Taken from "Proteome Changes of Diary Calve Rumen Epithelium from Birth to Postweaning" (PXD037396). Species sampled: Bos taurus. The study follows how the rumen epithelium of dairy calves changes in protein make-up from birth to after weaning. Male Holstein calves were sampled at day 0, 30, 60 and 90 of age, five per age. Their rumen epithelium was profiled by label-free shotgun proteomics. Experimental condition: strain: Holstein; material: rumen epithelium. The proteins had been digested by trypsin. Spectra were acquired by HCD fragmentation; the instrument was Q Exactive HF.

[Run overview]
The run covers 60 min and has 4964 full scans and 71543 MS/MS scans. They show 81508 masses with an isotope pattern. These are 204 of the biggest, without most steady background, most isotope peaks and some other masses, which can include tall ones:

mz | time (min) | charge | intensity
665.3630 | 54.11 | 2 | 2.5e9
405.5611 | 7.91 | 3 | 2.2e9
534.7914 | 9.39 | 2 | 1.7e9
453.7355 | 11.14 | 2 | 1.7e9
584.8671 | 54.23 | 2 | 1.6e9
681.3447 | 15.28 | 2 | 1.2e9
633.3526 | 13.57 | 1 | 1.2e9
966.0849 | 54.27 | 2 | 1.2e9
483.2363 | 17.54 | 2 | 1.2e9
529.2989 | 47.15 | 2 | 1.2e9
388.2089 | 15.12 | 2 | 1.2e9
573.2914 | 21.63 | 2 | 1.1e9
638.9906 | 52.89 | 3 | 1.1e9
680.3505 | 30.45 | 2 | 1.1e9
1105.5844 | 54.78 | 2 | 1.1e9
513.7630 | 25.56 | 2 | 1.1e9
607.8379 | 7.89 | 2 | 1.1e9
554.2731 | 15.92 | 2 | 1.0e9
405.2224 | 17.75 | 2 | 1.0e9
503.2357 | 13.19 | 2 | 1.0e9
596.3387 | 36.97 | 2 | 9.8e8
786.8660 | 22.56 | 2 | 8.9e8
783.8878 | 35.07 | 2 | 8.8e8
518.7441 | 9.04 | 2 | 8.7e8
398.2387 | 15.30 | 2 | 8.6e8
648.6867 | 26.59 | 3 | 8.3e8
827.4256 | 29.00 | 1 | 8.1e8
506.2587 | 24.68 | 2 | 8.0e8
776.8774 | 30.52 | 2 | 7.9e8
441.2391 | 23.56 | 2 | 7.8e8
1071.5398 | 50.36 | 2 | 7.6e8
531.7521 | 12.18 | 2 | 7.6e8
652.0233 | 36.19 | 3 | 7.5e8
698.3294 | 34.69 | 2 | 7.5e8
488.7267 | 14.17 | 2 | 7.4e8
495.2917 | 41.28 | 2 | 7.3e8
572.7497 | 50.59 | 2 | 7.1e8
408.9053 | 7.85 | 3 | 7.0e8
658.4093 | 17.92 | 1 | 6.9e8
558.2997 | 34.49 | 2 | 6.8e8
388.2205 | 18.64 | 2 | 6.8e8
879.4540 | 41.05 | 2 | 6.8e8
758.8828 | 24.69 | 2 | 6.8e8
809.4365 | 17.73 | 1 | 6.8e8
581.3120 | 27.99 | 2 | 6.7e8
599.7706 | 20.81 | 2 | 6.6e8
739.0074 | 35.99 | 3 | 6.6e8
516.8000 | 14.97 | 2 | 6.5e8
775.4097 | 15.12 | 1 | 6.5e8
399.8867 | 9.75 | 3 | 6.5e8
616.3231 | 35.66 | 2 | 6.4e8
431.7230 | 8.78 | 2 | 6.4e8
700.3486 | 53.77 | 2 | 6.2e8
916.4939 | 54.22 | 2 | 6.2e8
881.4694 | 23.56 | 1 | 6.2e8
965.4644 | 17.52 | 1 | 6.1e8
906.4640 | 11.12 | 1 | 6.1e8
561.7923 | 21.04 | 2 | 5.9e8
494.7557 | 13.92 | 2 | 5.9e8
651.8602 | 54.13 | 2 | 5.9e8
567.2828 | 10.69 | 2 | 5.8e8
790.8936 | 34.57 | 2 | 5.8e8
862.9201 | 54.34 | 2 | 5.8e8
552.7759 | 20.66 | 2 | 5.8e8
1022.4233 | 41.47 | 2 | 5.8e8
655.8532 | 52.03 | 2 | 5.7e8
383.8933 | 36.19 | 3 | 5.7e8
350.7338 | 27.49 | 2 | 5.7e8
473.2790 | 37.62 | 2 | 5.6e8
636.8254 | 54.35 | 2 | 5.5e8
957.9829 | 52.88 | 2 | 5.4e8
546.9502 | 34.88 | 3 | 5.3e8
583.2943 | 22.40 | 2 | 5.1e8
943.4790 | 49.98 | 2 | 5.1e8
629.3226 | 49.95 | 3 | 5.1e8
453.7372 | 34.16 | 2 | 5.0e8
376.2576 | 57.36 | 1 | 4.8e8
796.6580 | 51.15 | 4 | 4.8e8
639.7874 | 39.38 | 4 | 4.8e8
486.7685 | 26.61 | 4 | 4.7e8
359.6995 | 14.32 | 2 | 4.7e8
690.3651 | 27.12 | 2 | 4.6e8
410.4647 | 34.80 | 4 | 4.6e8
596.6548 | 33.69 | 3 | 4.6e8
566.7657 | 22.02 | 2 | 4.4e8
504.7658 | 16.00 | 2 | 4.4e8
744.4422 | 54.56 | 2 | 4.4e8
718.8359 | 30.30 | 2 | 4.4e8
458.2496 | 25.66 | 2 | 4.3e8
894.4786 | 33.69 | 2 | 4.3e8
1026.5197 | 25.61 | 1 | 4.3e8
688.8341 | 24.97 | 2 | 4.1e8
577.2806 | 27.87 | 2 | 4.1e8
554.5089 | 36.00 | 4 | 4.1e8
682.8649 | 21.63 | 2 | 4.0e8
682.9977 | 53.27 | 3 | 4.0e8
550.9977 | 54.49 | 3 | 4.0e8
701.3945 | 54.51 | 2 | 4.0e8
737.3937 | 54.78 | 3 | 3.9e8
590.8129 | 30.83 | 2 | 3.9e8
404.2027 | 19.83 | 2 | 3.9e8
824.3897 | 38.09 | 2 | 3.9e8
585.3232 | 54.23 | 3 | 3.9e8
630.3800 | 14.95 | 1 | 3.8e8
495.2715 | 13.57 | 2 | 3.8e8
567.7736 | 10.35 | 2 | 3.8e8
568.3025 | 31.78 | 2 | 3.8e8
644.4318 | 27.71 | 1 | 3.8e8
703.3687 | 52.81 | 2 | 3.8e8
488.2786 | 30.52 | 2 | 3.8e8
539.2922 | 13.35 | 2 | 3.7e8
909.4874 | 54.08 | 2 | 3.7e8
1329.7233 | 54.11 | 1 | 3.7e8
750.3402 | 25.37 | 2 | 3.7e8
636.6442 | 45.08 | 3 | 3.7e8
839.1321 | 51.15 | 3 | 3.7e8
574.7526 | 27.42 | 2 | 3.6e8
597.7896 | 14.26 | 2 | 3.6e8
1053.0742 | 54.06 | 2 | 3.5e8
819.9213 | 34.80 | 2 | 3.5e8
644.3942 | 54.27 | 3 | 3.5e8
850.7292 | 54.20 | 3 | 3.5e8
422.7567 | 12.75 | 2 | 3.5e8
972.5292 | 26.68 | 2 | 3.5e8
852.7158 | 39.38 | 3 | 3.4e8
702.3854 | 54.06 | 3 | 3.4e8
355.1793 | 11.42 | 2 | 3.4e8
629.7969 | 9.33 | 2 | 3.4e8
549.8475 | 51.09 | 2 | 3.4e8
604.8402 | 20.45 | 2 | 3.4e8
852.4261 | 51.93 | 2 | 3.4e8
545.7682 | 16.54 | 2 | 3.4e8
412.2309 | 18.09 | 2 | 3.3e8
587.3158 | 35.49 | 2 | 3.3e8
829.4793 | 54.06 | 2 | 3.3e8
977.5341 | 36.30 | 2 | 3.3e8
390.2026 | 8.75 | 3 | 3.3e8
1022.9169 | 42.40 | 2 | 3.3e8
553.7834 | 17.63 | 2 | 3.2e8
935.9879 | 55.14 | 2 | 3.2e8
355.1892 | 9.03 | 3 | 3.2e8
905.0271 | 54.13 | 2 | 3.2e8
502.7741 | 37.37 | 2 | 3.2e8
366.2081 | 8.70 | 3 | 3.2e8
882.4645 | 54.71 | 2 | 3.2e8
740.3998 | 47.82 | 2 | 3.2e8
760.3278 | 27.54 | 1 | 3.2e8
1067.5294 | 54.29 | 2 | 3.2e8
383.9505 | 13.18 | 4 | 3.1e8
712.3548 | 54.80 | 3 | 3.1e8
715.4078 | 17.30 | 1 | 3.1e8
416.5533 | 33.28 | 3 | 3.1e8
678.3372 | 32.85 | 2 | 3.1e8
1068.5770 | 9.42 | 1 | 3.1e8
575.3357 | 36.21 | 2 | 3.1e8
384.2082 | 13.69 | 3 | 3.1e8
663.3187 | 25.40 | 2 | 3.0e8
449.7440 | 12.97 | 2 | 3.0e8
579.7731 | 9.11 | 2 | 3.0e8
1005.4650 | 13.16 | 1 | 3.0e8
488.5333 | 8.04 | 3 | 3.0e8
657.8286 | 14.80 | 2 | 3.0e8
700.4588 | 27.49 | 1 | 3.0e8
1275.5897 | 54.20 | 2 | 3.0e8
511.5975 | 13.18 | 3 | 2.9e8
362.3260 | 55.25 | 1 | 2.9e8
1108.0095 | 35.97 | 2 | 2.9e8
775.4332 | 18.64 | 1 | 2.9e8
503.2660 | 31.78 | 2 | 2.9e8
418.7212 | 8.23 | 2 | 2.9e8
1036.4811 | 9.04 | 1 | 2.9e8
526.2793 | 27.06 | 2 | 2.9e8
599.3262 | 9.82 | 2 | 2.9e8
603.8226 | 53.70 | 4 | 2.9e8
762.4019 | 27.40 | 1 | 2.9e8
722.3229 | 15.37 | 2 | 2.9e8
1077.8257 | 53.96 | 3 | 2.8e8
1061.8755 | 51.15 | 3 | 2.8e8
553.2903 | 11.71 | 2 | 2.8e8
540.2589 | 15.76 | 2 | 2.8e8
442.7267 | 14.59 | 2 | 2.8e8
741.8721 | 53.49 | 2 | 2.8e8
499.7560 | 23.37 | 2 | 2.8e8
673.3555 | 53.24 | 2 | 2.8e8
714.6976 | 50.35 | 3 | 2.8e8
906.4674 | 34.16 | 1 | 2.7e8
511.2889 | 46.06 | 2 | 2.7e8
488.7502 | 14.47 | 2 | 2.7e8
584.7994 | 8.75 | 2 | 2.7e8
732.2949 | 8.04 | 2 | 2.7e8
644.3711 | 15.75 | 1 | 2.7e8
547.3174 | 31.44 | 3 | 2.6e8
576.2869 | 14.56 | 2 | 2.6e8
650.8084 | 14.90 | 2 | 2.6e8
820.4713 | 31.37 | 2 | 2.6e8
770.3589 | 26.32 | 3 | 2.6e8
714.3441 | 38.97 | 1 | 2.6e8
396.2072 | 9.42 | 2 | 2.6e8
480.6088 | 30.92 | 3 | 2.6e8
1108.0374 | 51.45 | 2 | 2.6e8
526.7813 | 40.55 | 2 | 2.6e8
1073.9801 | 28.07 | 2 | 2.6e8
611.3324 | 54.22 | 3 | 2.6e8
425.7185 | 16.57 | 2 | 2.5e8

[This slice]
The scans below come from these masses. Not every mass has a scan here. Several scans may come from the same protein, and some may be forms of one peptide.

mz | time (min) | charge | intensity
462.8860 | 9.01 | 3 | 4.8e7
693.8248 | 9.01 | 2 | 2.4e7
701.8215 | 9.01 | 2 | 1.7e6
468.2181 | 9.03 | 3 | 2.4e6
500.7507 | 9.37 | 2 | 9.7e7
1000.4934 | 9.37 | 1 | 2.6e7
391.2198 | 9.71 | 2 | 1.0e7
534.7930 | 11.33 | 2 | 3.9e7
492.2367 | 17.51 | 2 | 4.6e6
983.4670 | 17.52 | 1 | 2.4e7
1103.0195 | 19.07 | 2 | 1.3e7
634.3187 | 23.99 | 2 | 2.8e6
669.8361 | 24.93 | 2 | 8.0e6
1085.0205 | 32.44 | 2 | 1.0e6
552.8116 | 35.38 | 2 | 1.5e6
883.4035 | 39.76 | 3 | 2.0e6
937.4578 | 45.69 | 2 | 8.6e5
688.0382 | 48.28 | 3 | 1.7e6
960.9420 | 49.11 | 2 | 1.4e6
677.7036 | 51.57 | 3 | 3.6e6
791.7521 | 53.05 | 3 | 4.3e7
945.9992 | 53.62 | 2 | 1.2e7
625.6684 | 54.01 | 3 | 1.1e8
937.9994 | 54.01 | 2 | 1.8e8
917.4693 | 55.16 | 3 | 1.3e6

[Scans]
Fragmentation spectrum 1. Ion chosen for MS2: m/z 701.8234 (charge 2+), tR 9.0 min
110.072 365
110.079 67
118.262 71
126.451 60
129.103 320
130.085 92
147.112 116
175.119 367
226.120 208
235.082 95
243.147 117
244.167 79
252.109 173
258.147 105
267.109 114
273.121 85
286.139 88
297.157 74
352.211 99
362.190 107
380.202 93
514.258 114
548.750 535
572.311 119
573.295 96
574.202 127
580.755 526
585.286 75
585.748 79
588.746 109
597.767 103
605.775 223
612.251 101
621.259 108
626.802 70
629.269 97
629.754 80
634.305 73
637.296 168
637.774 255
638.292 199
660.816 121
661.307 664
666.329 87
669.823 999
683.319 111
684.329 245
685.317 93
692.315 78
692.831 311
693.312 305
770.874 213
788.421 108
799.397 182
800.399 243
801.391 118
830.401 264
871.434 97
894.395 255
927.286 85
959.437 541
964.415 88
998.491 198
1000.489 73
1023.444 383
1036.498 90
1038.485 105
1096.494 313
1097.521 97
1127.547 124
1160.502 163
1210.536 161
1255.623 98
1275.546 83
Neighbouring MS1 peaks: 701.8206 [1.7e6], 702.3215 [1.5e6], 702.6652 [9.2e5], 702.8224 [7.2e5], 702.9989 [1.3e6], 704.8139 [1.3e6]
Top candidate: KNHEEEM(+15.99)NSLR
Estimated probability: 99%
Peak identities: Imm-H = 110.072, y1 = 175.119, b2-NH3 = 226.120, b2 = 243.147, a3 = 352.211, b3-H2O = 362.190, b3 = 380.202, y9²⁺ = 580.755, y10-CH4SO²⁺ = 605.775, b5-NH3 = 621.259, y10-NH3²⁺ = 629.269, y10²⁺ = 637.774, b5 = 638.292, precursor-CH4SO²⁺ = 669.823, precursor-NH3²⁺ = 693.312, y7-CH4SO = 830.401, y7 = 894.395, b8-CH4SO = 964.415, y8 = 1023.444, y9 = 1160.502

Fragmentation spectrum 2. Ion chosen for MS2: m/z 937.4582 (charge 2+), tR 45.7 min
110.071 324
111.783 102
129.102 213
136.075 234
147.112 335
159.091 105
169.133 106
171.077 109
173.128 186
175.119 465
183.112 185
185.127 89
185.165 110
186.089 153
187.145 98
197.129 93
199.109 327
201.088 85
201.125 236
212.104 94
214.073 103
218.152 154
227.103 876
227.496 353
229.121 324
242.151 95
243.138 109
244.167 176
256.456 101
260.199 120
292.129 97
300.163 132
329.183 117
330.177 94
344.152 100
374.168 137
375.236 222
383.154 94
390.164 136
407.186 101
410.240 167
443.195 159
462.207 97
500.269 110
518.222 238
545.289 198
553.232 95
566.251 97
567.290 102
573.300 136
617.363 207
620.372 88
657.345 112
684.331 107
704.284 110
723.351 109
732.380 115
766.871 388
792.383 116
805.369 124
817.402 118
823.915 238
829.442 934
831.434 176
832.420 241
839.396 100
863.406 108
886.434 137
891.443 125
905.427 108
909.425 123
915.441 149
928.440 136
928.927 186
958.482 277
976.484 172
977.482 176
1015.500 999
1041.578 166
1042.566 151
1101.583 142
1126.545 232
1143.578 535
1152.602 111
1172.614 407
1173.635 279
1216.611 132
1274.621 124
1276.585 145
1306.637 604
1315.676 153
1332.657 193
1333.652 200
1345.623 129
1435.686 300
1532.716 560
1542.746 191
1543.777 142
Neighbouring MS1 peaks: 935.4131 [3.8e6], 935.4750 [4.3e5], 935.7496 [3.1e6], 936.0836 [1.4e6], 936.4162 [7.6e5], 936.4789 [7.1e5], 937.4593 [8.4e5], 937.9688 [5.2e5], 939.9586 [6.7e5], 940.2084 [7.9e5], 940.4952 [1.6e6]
Top candidate: IDLPEYQGEPDEISIR
Estimated probability: 99%
Peak identities: Imm-Y = 136.075, y1 = 175.119, a2 = 201.125, b2 = 229.121, y3 = 375.236, internal-PEY = 390.164, internal-PEYQ = 518.222, y5 = 617.363, y6 = 732.380, y13²⁺ = 766.871, y7 = 829.442, precursor-H2O²⁺ = 928.440, y8 = 958.482, y9 = 1015.500, y10-NH3 = 1126.545, y10 = 1143.578, y11 = 1306.637, y12 = 1435.686, y13 = 1532.716

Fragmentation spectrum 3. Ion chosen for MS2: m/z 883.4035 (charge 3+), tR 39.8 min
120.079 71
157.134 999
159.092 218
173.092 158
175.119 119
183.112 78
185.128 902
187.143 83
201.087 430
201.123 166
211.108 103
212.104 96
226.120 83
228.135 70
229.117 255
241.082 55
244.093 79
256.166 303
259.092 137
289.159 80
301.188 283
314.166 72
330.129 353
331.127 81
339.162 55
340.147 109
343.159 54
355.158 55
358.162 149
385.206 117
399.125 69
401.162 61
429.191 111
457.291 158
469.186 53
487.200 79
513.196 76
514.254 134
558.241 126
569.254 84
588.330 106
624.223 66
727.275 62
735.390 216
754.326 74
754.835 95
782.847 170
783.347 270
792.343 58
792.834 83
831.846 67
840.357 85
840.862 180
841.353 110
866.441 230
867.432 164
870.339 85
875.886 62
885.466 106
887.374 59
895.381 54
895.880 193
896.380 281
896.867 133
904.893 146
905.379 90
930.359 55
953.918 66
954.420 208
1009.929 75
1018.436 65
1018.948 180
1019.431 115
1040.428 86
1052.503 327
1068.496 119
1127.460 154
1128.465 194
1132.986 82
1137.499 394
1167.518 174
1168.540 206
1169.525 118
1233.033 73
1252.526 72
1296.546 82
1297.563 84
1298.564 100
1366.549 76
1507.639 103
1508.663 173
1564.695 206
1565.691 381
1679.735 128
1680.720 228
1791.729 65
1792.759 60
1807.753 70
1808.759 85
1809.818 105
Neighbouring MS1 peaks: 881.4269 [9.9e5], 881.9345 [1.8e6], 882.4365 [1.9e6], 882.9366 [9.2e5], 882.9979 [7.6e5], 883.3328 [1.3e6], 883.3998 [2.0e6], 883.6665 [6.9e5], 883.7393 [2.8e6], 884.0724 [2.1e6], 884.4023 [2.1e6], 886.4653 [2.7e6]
Top candidate: ALAEEVEVQDGPNEDGEMFMRPGK
Estimated probability: 99%
Peak identities: Imm-F = 120.079, a2 = 157.134, b2 = 185.128, b3 = 256.166, y3 = 301.188, internal-AEE = 330.129, internal-EEV-H2O = 340.147, internal-VQD = 343.159, internal-EEV = 358.162, b4 = 385.206, y4 = 457.291, internal-EEVE = 487.200, internal-PNEDG = 513.196, b5 = 514.254, y5 = 588.330, y6 = 735.390, y13²⁺ = 754.326, y14²⁺ = 782.847, y14²⁺ M+1 = 783.347, y15-NH3²⁺ = 831.846, y15²⁺ = 840.357, y7 = 866.441, y16-H2O²⁺ = 895.381, y16-NH3²⁺ = 895.880, y16-NH3²⁺ M+1 = 896.380, y17²⁺ = 953.918, y18-NH3²⁺ = 1009.929, y18²⁺ = 1018.436, y9 = 1052.503, y10 = 1167.518, y11 = 1296.546, y13 = 1507.639, y14 = 1564.695, y14 M+1 = 1565.691, y15 = 1679.735, y16 = 1807.753, y16 M+1 = 1808.759

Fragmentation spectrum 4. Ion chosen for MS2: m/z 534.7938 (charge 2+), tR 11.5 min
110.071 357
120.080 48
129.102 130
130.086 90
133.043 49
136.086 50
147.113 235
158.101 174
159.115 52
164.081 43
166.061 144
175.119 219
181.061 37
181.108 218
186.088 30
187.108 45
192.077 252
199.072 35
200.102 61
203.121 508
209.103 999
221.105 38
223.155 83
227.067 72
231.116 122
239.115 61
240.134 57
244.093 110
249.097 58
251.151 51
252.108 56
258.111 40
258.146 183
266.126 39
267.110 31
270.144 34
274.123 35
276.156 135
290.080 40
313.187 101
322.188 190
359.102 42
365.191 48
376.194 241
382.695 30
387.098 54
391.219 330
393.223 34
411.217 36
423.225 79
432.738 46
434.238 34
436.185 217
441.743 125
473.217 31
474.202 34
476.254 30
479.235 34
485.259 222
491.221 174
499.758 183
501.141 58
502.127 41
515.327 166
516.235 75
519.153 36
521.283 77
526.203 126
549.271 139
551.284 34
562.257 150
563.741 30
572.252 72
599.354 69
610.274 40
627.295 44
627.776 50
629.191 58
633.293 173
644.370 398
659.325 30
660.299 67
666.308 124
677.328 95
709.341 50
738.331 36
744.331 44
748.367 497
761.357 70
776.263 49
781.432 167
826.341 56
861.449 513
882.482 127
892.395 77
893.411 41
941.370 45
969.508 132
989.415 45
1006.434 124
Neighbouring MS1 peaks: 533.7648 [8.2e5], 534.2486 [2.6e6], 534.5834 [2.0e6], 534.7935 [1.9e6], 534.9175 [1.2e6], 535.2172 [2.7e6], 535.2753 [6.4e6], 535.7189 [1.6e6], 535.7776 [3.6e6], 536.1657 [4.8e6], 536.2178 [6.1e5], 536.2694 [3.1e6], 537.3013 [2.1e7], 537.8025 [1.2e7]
Top candidate: VSTHEQIVR
Estimated probability: 99%
Peak identities: Imm-H = 110.071, a2 = 159.115, y1 = 175.119, b2 = 187.108, b3-H2O = 270.144, y6²⁺ = 391.219, y7-H2O²⁺ = 432.738, y7²⁺ = 441.743, y8-H2O²⁺ = 476.254, y8²⁺ = 485.259, y4 = 515.327, y5 = 644.370, y6 = 781.432, y7 = 882.482, y8 = 969.508

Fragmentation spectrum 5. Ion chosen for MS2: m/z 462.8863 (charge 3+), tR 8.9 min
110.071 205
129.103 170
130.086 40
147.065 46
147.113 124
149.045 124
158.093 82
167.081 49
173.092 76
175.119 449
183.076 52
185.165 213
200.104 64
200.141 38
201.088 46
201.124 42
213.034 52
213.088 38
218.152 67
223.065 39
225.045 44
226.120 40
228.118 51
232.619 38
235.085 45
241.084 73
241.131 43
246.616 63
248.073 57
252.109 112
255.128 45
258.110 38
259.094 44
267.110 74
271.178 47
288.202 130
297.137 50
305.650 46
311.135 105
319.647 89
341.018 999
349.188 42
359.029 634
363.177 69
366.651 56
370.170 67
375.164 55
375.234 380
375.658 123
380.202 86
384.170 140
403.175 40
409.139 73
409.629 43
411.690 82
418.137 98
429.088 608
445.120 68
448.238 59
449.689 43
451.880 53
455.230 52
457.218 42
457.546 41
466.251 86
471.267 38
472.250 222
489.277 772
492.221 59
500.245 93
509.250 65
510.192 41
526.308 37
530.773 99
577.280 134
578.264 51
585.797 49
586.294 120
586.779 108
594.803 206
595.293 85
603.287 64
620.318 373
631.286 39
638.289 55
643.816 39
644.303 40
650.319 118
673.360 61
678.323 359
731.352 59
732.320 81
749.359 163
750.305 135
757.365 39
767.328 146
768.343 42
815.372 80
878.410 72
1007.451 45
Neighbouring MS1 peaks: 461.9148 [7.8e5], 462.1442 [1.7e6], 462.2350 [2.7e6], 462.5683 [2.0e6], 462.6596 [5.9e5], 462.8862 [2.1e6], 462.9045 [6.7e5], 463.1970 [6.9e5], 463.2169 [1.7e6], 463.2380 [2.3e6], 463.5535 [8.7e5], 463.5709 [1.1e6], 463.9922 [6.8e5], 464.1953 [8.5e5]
Relative to scan 1, the neutral mass is about 16.00 Da lighter. Recurring here: that scan's b3, b5 and y1. Shifted by that mass: that scan's y7 to 878.410, y8 to 1007.451.
Top candidate: KNHEEEMNSLR
Estimated probability: 99%
Peak identities: Imm-H = 110.071, y1-NH3 = 158.093, y1 = 175.119, b2-NH3 = 226.120, b4-NH3²⁺ = 246.616, b4²⁺ = 255.128, y2-NH3 = 271.178, y2 = 288.202, b5-NH3²⁺ = 311.135, b5²⁺ = 319.647, b3-NH3 = 363.177, b6-H2O²⁺ = 375.164, y3 = 375.234, b6-NH3²⁺ = 375.658, b3 = 380.202, b6²⁺ = 384.170, b7²⁺ = 449.689, y4-H2O = 471.267, y4-NH3 = 472.250, y4 = 489.277, b4-NH3 = 492.221, b4 = 509.250, internal-NHEE = 510.192, y5-NH3 = 603.287, y5 = 620.318, b5 = 638.289, y6-H2O = 731.352, y6 = 749.359, b6-NH3 = 750.305, b6 = 767.328, y7 = 878.410, y8 = 1007.451

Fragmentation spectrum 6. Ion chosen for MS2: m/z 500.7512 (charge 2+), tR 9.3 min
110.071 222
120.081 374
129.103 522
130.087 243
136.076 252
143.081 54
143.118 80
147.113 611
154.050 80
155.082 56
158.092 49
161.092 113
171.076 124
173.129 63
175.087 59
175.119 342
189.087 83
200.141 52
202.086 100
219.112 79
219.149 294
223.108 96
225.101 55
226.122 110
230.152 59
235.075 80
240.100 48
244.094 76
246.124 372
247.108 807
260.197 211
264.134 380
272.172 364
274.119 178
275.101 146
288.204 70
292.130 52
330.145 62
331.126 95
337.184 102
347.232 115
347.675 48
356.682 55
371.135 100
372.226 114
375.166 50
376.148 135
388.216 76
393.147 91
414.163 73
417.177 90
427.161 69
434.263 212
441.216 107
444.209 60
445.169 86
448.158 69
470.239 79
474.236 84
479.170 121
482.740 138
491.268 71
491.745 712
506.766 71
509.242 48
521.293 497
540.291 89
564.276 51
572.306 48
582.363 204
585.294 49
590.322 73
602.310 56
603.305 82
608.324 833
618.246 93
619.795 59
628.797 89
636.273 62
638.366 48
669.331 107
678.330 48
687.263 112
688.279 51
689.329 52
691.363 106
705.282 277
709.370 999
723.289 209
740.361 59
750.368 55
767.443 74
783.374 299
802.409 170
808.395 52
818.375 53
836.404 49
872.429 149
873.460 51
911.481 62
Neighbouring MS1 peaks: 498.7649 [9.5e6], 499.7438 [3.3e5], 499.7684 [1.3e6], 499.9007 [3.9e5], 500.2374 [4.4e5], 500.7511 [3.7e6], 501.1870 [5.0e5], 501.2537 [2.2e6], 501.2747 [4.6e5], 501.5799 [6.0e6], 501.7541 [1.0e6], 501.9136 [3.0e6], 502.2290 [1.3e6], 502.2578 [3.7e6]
Top candidate: QYTSSSSIK
Estimated probability: 99%
Peak identities: y1-H2O = 129.103, y1-NH3 = 130.087, Imm-Y = 136.076, y1 = 147.113, internal-TS-CO = 161.092, internal-TS-H2O = 171.076, internal-TS = 189.087, y2 = 260.197, a2 = 264.134, b2-H2O = 274.119, b2-NH3 = 275.101, b2 = 292.130, y3 = 347.232, b3-H2O = 375.166, b3-NH3 = 376.148, y4 = 434.263, precursor-H2O²⁺ = 491.745, y5 = 521.293, y6-H2O = 590.322, y6 = 608.324, b6-H2O = 636.273, y7-H2O = 691.363, y7 = 709.370, b7-H2O = 723.289, y8 = 872.429

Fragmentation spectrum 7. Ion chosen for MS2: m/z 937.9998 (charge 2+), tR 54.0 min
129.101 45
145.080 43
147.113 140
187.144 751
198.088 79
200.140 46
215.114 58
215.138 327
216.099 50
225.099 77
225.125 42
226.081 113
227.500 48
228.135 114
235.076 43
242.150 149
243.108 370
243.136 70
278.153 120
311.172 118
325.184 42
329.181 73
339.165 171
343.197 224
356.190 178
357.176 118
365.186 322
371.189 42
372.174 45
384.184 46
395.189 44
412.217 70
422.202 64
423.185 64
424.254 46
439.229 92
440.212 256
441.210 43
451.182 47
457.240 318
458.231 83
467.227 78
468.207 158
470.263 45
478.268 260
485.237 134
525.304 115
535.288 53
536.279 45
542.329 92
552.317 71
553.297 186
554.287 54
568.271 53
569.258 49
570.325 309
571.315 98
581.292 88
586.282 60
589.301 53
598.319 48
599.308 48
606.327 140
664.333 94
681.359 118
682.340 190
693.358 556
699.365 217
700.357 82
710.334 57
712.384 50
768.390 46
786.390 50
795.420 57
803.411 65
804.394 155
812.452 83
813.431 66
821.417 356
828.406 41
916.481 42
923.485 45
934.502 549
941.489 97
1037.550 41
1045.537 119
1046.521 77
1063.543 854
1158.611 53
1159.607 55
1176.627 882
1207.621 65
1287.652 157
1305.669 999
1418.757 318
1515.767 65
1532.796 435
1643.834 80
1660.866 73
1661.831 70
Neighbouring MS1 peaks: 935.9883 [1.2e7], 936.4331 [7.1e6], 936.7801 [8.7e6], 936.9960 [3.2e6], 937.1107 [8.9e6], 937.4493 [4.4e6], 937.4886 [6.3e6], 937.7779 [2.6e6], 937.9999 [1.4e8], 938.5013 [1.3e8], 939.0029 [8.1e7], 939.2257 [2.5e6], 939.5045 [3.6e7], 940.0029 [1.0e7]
Top candidate: TLQNLEIELQSQLSMK
Estimated probability: 99%
Peak identities: y1-H2O = 129.101, y1 = 147.113, a2 = 187.144, internal-QS-H2O = 198.088, internal-NL-CO = 200.140, internal-QN-CO = 215.114, b2 = 215.138, internal-QS = 216.099, internal-LE-H2O = 225.125, internal-NL = 228.135, internal-LQ = 242.150, internal-QN = 243.108, internal-LE = 243.136, y2 = 278.153, internal-LQS-H2O = 311.172, b3-H2O = 325.184, internal-LQS = 329.181, internal-NLE-H2O = 339.165, b3 = 343.197, internal-LQN = 356.190, internal-NLE = 357.176, y3 = 365.186, internal-ELQ = 371.189, internal-EIE = 372.174, b4-H2O = 439.229, b4-NH3 = 440.212, b4 = 457.240, internal-NLEI = 470.263, y4 = 478.268, internal-QNLE = 485.237, a5 = 542.329, b5-H2O = 552.317, b5-NH3 = 553.297, b5 = 570.325, y5-NH3 = 589.301, y5 = 606.327, b6-H2O = 681.359, b6-NH3 = 682.340, y6 = 693.358, b6 = 699.365, b7-NH3 = 795.420, y7-H2O = 803.411, y7-NH3 = 804.394, b7 = 812.452, y7 = 821.417, y8-H2O = 916.481, b8-H2O = 923.485, y8 = 934.502, b8 = 941.489, b9-NH3 = 1037.550, y9-H2O = 1045.537, y9-NH3 = 1046.521, y9 = 1063.543, y10-H2O = 1158.611, y10-NH3 = 1159.607, y10 = 1176.627, y11-H2O = 1287.652, y11 = 1305.669, y12 = 1418.757, y13-NH3 = 1515.767, y13 = 1532.796, y14-NH3 = 1643.834, y14 = 1660.866

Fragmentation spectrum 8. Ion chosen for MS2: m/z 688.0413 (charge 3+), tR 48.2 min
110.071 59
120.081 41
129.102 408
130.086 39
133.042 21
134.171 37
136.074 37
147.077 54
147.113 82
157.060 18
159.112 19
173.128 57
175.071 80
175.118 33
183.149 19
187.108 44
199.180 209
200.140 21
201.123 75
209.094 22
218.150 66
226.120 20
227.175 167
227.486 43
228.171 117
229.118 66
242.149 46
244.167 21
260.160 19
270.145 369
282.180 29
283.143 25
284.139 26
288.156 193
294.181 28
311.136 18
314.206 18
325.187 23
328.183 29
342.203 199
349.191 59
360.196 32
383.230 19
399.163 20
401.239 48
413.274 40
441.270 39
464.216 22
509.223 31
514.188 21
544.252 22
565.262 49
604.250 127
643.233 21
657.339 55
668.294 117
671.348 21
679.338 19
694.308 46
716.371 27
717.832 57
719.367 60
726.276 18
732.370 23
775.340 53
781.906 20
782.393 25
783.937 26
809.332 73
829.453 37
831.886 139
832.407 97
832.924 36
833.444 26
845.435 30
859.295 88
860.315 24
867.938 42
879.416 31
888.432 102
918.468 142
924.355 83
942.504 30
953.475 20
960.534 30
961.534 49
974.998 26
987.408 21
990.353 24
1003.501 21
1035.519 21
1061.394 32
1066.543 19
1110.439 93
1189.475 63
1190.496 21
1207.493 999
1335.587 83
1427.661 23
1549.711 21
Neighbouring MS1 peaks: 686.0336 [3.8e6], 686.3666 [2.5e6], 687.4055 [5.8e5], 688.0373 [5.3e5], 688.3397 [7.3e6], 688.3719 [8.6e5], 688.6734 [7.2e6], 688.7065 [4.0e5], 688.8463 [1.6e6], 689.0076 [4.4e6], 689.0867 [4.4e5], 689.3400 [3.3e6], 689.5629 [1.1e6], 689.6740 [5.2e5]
Top candidate: ILTATVDNANVVLQIDNAR and a sodium ion in place of a proton (+21.982 Da), position not fixed by the fragments
Estimated probability: 35%
Other contenders: another sequence or form (prob. 65%)
Peak identities: y1 = 175.118, a2 = 199.180, b2 = 227.175, y3 = 360.196, y6 = 716.371, y13²⁺ = 732.370, y14²⁺ = 781.906, y7 = 829.453, y15²⁺ = 832.407, y16²⁺ = 867.938, y17²⁺ = 918.468, y18²⁺ = 974.998, b10 = 1035.519

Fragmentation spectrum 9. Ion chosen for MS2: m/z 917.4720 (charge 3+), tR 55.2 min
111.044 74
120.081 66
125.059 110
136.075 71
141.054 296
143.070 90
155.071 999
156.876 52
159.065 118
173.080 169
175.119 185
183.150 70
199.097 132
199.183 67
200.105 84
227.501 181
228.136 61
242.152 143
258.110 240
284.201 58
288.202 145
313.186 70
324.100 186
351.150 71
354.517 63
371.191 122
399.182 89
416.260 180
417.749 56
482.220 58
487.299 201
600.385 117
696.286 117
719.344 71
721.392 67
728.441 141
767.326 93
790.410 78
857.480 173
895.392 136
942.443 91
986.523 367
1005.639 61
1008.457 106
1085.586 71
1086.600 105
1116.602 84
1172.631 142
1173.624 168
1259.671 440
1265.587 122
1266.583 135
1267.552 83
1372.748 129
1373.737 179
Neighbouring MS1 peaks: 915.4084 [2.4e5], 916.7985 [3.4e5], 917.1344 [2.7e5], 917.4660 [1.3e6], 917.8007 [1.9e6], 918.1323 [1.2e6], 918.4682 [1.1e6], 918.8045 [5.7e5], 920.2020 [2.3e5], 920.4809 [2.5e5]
Top candidate: YC(+57.02)MQLAQIQELISSVEEQLAQLR
Estimated probability: 99%
Peak identities: Imm-Y = 136.075, y1 = 175.119, internal-AQ = 200.105, internal-QL = 242.152, internal-QE = 258.110, y2 = 288.202, internal-QLA = 313.186, b2 = 324.100, internal-IQE = 371.191, y3 = 416.260, y4 = 487.299, y5 = 600.385, b5 = 696.286, y6 = 728.441, b6 = 767.326, y7 = 857.480, b7 = 895.392, y8 = 986.523, b8 = 1008.457, y9 = 1085.586, y10 = 1172.631, y11 = 1259.671, b10 = 1265.587, b10 M+1 = 1266.583, y12 = 1372.748

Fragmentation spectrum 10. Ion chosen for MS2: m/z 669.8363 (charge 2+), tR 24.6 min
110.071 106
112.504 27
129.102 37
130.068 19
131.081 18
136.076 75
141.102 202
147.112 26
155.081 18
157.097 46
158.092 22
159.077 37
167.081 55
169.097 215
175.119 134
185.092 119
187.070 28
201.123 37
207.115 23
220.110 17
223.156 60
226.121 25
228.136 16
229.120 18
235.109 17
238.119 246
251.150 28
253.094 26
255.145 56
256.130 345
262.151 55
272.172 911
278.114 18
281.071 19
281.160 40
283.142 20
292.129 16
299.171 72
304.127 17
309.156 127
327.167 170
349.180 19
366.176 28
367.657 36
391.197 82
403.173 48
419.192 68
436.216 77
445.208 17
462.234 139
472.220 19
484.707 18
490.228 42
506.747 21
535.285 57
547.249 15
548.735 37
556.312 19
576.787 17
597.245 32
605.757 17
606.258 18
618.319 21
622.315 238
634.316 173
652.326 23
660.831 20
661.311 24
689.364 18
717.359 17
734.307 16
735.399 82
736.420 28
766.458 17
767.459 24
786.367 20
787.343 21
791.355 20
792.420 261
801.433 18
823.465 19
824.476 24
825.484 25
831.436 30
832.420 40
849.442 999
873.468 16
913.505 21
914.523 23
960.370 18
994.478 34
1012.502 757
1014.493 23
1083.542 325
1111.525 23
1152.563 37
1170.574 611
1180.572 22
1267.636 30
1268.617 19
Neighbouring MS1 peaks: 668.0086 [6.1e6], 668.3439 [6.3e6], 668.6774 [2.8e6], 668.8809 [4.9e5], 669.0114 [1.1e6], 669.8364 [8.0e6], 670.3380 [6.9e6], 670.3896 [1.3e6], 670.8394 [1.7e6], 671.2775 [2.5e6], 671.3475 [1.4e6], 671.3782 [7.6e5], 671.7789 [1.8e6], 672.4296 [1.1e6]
Top candidate: APSAYGGLSVSSSR
Estimated probability: 99%
Peak identities: internal-SA-CO = 131.081, Imm-Y = 136.076, a2 = 141.102, internal-PS-CO = 157.097, y1-NH3 = 158.092, internal-SA = 159.077, internal-PS-H2O = 167.081, b2 = 169.097, y1 = 175.119, internal-PS = 185.092, internal-LS = 201.123, internal-AY-CO = 207.115, a3 = 228.136, internal-AY = 235.109, b3-H2O = 238.119, b3 = 256.130, y2 = 262.151, internal-YGG = 278.114, internal-AYG = 292.129, a4 = 299.171, b4-H2O = 309.156, b4 = 327.167, y3 = 349.180, internal-YGGL = 391.197, y4-NH3 = 419.192, y4 = 436.216, a5 = 462.234, b5-H2O = 472.220, b5 = 490.228, y5 = 535.285, b6 = 547.249, y12-H2O²⁺ = 576.787, y6 = 622.315, y13²⁺ = 634.316, precursor-H2O²⁺ = 660.831, a8 = 689.364, b8 = 717.359, y7 = 735.399, y8 = 792.420, y9-H2O = 831.436, y9-NH3 = 832.420, y9 = 849.442, y10 = 1012.502, y11 = 1083.542, y12-H2O = 1152.563, y12 = 1170.574, y13 = 1267.636

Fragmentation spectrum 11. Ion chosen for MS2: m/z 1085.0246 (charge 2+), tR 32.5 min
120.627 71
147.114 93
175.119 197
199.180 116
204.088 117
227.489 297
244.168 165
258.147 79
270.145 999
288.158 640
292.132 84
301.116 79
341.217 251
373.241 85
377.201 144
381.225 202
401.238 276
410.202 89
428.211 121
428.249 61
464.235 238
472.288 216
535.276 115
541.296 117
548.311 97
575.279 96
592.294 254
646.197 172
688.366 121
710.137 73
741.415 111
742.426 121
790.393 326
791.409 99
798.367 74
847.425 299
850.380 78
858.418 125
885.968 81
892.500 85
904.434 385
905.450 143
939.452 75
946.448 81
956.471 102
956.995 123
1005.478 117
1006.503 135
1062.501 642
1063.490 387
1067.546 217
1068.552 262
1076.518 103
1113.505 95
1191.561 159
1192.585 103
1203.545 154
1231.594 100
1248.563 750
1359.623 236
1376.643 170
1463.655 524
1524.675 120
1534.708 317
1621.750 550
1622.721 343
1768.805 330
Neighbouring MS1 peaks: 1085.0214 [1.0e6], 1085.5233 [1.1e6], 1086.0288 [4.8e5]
Top candidate: SSLIFSASQGEGTGGPTGASTEK
Estimated probability: 99%
Peak identities: y1 = 147.114, y2-H2O = 258.147, b3-H2O = 270.145, b3 = 288.158, y3 = 377.201, b4 = 401.238, y4 = 464.235, y5 = 535.276, b5 = 548.311, y6 = 592.294, b7-H2O = 688.366, y8 = 790.393, y9 = 847.425, y10 = 904.434, y11 = 1005.478, y12 = 1062.501, precursor-NH3²⁺ = 1076.518, y13 = 1191.561, y14 = 1248.563, y15-NH3 = 1359.623, y15 = 1376.643, y16 = 1463.655, y17 = 1534.708, y18 = 1621.750, y19 = 1768.805

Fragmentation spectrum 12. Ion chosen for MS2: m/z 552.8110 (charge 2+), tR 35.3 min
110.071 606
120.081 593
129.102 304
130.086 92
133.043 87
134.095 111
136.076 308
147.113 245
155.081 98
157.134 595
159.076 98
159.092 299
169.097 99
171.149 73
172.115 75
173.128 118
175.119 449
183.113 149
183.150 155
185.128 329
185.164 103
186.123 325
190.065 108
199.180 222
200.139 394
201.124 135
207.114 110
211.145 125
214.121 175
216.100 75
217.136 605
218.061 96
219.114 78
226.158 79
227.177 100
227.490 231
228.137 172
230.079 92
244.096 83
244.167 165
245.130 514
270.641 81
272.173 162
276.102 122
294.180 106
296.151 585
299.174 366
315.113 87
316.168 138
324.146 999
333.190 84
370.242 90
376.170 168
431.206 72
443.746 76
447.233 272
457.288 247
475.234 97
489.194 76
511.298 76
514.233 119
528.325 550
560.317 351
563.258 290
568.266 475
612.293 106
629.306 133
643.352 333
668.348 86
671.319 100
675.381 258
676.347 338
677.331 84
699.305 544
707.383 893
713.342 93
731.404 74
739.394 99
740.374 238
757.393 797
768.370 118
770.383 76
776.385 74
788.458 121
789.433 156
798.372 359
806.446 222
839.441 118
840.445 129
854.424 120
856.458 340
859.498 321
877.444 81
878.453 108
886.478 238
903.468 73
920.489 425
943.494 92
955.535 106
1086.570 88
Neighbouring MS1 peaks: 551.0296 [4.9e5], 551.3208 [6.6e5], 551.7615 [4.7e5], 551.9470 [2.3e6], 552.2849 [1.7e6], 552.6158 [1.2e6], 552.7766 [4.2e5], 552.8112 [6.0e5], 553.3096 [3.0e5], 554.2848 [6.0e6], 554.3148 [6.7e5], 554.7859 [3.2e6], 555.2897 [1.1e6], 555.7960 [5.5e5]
Top candidate: AINVFISANR
Estimated probability: 99%
Peak identities: Imm-F = 120.081, a2 = 157.134, y1 = 175.119, b2 = 185.128, b3 = 299.174, y4 = 447.233, y5 = 560.317, y6 = 707.383, y7-NH3 = 789.433, y7 = 806.446, y8-NH3 = 903.468, y8 = 920.489
Likely interfering peptide: HWPFMVVNDAGRPK, 3+, precursor 551.95. Ions: y1 = 147.113, y2 = 244.167, b2 = 324.146, y4 = 457.288, y5 = 528.325, b4 = 568.266, y6 = 643.352, b5 = 699.305, y7 = 757.393, b6 = 798.372, y8 = 856.458, y9 = 955.535, y10 = 1086.570

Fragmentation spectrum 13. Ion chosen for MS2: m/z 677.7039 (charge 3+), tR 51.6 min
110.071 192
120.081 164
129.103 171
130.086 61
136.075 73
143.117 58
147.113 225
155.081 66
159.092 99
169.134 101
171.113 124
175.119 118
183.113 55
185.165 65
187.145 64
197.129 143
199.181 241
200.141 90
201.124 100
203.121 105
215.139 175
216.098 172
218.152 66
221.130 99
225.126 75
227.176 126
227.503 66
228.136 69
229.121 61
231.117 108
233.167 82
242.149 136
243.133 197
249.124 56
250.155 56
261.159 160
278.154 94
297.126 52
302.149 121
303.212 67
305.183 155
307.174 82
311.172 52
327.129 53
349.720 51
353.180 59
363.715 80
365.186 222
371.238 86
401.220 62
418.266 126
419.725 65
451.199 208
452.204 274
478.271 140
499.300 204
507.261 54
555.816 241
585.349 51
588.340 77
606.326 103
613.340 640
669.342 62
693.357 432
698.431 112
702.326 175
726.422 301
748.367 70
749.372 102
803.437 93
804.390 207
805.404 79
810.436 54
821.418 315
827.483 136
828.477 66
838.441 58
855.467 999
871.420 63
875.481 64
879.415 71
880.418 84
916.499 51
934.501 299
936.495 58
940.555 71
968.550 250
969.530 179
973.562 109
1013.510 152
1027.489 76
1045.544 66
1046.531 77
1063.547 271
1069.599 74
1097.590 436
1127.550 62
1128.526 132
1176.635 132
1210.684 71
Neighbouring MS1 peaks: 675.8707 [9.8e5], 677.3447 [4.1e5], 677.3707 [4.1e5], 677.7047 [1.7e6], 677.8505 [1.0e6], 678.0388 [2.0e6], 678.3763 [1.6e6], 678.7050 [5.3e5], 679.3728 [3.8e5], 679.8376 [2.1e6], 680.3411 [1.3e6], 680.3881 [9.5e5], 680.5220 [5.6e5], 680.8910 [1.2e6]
Against scan 7, the neutral mass is about 156.10 Da heavier. Shared peaks include scan 7's y3, y4, y5, y6, y7, y8, y9 and y10. Moved by the same mass: scan 7's b2 to 371.238 (b3 here), b3 to 499.300 (b4 here), b4 to 613.340 (b5 here), b5 to 726.422 (b6 here), b6 to 855.467 (b7 here).
Top candidate: RTLQNLEIELQSQLSMK
Estimated probability: 99%
Peak identities: y1-H2O = 129.103, y1-NH3 = 130.086, y1 = 147.113, internal-LS-H2O = 183.113, internal-TL-CO = 187.145, internal-TL-H2O = 197.129, internal-NL-CO = 200.141, internal-LS = 201.124, internal-TL = 215.139, internal-QS = 216.098, internal-NL = 228.136, internal-LQ = 242.149, internal-LE = 243.133, b4²⁺ = 250.155, y2 = 278.154, b5²⁺ = 307.174, b6²⁺ = 363.715, y3 = 365.186, b3 = 371.238, b7-NH3²⁺ = 419.725, y4 = 478.271, b4 = 499.300, a5 = 585.349, y5 = 606.326, b5 = 613.340, y6 = 693.357, a6 = 698.431, b6 = 726.422, y7-NH3 = 804.390, y7 = 821.418, b7-NH3 = 838.441, b7 = 855.467, y8-H2O = 916.499, y8 = 934.501, a8 = 940.555, b8 = 968.550, y9-H2O = 1045.544, y9-NH3 = 1046.531, y9 = 1063.547, a9 = 1069.599, b9 = 1097.590, y10 = 1176.635, b10 = 1210.684

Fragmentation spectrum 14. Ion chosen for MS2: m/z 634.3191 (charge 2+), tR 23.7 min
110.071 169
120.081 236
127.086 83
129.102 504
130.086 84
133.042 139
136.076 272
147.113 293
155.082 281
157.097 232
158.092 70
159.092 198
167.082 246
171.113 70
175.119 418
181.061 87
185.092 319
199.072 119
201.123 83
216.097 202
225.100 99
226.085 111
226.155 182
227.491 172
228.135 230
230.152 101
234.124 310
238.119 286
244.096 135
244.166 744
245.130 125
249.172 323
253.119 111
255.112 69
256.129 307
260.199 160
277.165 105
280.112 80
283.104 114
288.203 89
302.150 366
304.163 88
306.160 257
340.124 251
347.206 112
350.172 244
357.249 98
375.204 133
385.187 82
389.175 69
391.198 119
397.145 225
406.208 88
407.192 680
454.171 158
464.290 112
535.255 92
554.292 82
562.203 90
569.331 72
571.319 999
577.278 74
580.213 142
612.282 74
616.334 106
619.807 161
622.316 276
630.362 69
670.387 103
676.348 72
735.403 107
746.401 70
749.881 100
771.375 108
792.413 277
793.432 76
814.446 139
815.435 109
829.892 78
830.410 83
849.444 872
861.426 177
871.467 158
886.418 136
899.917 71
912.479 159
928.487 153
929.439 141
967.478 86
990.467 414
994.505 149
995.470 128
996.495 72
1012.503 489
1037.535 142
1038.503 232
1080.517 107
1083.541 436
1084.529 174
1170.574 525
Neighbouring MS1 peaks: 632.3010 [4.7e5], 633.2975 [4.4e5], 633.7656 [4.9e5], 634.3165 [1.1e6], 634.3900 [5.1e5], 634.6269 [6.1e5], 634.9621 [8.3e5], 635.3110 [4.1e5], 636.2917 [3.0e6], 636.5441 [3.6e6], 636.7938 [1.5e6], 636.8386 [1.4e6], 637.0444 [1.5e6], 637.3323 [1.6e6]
Compared with scan 10, this peptide measures about 71.03 Da lighter. Shared peaks include scan 10's y1, y6, y7, y8, y9, y10, y11 and y12. Moved by the same mass: that scan's b3 to 185.092 (b2 here), b4 to 256.129 (b3 here).
Top candidate: PSAYGGLSVSSSR
Estimated probability: 99%
Peak identities: Imm-Y = 136.076, a2 = 157.097, y1-NH3 = 158.092, b2-H2O = 167.082, y1 = 175.119, b2 = 185.092, a3 = 228.135, b3-H2O = 238.119, b3 = 256.129, internal-YGGL = 391.198, y12-NH3²⁺ = 577.278, y6 = 622.316, y7 = 735.403, y8 = 792.413, y9 = 849.444, y10-NH3 = 995.470, y10 = 1012.503, y11 = 1083.541, y12 = 1170.574

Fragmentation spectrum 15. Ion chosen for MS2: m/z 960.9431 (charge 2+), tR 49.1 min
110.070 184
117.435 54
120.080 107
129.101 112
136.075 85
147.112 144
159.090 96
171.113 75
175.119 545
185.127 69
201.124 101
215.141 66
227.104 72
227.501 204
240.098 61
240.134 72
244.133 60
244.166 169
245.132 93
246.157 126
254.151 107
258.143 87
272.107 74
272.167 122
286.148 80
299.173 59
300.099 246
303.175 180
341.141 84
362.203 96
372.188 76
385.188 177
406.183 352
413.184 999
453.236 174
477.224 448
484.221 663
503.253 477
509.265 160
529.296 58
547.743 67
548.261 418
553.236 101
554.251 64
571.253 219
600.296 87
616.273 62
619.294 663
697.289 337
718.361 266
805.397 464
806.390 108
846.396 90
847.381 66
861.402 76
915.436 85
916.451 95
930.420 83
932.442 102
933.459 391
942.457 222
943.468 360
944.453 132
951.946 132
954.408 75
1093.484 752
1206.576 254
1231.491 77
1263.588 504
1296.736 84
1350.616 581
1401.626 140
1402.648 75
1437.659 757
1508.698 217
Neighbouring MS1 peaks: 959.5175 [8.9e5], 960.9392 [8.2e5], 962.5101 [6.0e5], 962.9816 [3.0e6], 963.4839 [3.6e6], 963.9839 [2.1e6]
Top candidate: C(+39.99)GVLASSGLC(+57.02)QSVAAAC(+57.02)AR
Estimated probability: 70%
Other contenders: another sequence or form (prob. 30%)
Peak identities: internal-GL = 171.113, y1 = 175.119, internal-LA = 185.127, internal-SGL-H2O = 240.134, y2 = 246.157, internal-SGL = 258.143, a3 = 272.107, b3 = 300.099, a4 = 385.188, y3 = 406.183, b4 = 413.184, y4 = 477.224, b5 = 484.221, y5 = 548.261, b6-H2O = 553.236, b6 = 571.253, y6 = 619.294, b8-H2O = 697.289, y7 = 718.361, y8 = 805.397, y9-H2O = 915.436, y9 = 933.459, precursor-H2O²⁺ = 951.946, y10 = 1093.484, y11 = 1206.576, y12 = 1263.588, y13 = 1350.616, y14 = 1437.659, y15 = 1508.698

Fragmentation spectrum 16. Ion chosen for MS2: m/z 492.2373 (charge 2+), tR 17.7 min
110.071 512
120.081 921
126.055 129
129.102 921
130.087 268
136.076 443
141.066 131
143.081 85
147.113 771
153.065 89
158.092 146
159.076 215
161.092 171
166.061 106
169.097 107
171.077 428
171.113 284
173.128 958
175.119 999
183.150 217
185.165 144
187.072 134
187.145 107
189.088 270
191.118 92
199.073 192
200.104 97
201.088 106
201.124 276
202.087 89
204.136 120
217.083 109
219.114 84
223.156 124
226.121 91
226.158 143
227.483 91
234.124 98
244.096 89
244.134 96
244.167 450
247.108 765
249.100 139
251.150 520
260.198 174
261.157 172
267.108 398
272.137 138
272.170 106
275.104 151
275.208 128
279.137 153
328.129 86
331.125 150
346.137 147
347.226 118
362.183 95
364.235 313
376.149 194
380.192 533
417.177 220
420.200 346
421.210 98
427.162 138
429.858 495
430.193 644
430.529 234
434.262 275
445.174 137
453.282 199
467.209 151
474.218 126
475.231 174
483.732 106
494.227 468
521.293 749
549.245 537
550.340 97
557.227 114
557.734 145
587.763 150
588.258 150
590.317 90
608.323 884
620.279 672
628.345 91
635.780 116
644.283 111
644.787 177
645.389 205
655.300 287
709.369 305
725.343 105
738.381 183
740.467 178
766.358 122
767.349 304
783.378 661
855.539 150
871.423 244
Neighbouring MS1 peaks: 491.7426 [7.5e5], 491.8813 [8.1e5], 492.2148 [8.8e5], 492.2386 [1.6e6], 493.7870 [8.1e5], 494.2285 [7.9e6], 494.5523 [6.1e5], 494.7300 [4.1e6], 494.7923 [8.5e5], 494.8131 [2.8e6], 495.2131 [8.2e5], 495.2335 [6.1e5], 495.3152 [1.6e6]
Compared with scan 6, this peptide measures about 17.03 Da lighter. The peaks in common include scan 6's y1, y2, y3, y4, y5, y6 and y7. Moved by the same mass: scan 6's b2 to 275.104.
Top candidate: (-17.03)-QYTSSSSIK
Estimated probability: 99%
Peak identities: y1-H2O = 129.102, y1-NH3 = 130.087, Imm-Y = 136.076, y1 = 147.113, a2 = 247.108, y2 = 260.198, b2 = 275.104, y3 = 347.226, b3 = 376.149, y4 = 434.262, b4-H2O = 445.174, precursor-NH3²⁺ = 483.732, y5 = 521.293, y6-H2O = 590.317, y6 = 608.323, y7 = 709.369
Likely interfering peptide: ESFAEMNR, 2+, precursor 492.22. Ions: y1 = 175.119, b2 = 217.083, y3 = 420.200, y4 = 549.245, y5 = 620.279, y6 = 767.349

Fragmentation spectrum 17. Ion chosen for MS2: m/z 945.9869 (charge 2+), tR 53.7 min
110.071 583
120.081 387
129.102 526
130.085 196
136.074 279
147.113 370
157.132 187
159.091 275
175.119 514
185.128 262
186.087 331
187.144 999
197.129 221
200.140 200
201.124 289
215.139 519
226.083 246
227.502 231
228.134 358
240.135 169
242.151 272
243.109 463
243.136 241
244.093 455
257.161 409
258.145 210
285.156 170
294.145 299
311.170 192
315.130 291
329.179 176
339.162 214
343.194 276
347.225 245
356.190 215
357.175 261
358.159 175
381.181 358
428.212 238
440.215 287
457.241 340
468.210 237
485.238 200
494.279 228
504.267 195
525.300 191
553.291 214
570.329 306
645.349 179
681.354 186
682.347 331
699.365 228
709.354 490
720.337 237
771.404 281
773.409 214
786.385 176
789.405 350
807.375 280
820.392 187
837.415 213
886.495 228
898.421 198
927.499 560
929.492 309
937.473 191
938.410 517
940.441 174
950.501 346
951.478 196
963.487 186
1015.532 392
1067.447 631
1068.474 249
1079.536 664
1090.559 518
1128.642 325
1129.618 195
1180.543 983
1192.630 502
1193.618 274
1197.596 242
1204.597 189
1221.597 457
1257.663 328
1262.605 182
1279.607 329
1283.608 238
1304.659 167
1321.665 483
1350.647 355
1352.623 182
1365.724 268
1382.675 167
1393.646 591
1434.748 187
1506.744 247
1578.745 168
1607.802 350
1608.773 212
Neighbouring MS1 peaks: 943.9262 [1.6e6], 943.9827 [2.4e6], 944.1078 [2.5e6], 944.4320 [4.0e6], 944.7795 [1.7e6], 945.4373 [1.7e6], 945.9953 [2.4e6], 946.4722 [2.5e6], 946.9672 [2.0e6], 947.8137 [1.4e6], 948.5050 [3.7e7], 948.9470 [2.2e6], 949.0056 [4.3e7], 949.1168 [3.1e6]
Against scan 7, the neutral mass is about 15.97 Da heavier. Recurring here: scan 7's b2, b3, b4, b5, b6 and y1. Moved by the same mass: that scan's y9 to 1079.536, y11 to 1321.665, y12 to 1434.748.
Top candidate: TLQNLEIELQSQLSM(+15.99)K
Estimated probability: 90%
Peak identities: y1-H2O = 129.102, y1-NH3 = 130.085, y1 = 147.113, a2 = 187.144, b2-H2O = 197.129, b2 = 215.139, y2 = 294.145, internal-LQS-H2O = 311.170, internal-LQS = 329.179, b3 = 343.194, internal-LQN = 356.190, internal-NLE = 357.175, y3 = 381.181, b4-NH3 = 440.215, b4 = 457.241, internal-QNLE = 485.238, b5-NH3 = 553.291, b5 = 570.329, b6-H2O = 681.354, b6-NH3 = 682.347, b6 = 699.365, y6 = 709.354, y7-NH3 = 820.392, y7 = 837.415, y8-CH4SO = 886.495, precursor-NH3²⁺ = 937.473, y8 = 950.501, y9 = 1079.536, y10 = 1192.630, y11-CH4SO = 1257.663, y11-NH3 = 1304.659, y11 = 1321.665, y12 = 1434.748
Likely interfering peptide: IAQDLEMYGVNYFSIK, 2+, precursor 945.96. Ions: b2 = 185.128, b4 = 428.212, y6 = 771.404, y8 = 927.499, y9 = 1090.559, y10 = 1221.597, y11 = 1350.647, y13 = 1578.745

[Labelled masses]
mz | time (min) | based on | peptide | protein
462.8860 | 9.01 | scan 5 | KNHEEEMNSLR | KRT14 (or a close relative)
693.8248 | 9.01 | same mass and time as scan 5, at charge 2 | KNHEEEMNSLR | KRT14 (or a close relative)
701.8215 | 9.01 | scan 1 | KNHEEEM(+15.99)NSLR | KRT14 (or a close relative)
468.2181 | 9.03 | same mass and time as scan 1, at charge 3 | KNHEEEM(+15.99)NSLR | KRT14 (or a close relative)
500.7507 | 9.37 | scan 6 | QYTSSSSIK | KRT14 (or a close relative)
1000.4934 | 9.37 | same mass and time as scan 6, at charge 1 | QYTSSSSIK | KRT14 (or a close relative)
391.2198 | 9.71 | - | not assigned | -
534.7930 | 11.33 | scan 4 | VSTHEQIVR | KRT14 (or a close relative)
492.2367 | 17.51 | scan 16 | (-17.03)-QYTSSSSIK | KRT14 (or a close relative)
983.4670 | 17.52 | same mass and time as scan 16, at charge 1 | (-17.03)-QYTSSSSIK | KRT14 (or a close relative)
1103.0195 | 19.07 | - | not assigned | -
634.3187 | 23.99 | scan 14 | PSAYGGLSVSSSR | KRT14 (or a close relative)
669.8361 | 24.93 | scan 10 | APSAYGGLSVSSSR | KRT14 (or a close relative)
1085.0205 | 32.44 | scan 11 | SSLIFSASQGEGTGGPTGASTEK | FAM83H
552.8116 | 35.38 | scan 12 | AINVFISANR | PDCD10
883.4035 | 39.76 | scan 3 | ALAEEVEVQDGPNEDGEMFMRPGK | CYC1
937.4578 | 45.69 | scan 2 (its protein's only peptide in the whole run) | IDLPEYQGEPDEISIR | ITPA (rests on one peptide)
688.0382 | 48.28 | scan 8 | ILTATVDNANVVLQIDNAR plus a sodium ion in place of a proton (+21.982 Da), site not determined (only a guess) | KRT14 (or a close relative), if the peptide is right
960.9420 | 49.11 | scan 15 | C(+39.99)GVLASSGLC(+57.02)QSVAAAC(+57.02)AR (uncertain) | MFAP2, if the peptide is right
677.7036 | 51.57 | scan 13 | RTLQNLEIELQSQLSMK | KRT14 (or a close relative)
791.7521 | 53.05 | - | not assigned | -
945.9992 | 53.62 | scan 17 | TLQNLEIELQSQLSM(+15.99)K | KRT14 (or a close relative)
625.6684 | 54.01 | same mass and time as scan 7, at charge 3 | TLQNLEIELQSQLSMK | KRT14 (or a close relative)
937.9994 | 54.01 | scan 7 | TLQNLEIELQSQLSMK | KRT14 (or a close relative)
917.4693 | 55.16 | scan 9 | YC(+57.02)MQLAQIQELISSVEEQLAQLR | KRT14 (or a close relative)

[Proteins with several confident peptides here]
- Scans 1, 4, 5, 6, 7, 9, 10, 13, 14, 16 and 17: 8 peptides of Keratin, type I cytoskeletal 14 (KRT14, F1MC11). These scans cover residues 45-53, 76-89, 295-305, 380-396, 410-432 and 504-512 of its 515 residues. Scan 8 may belong here too.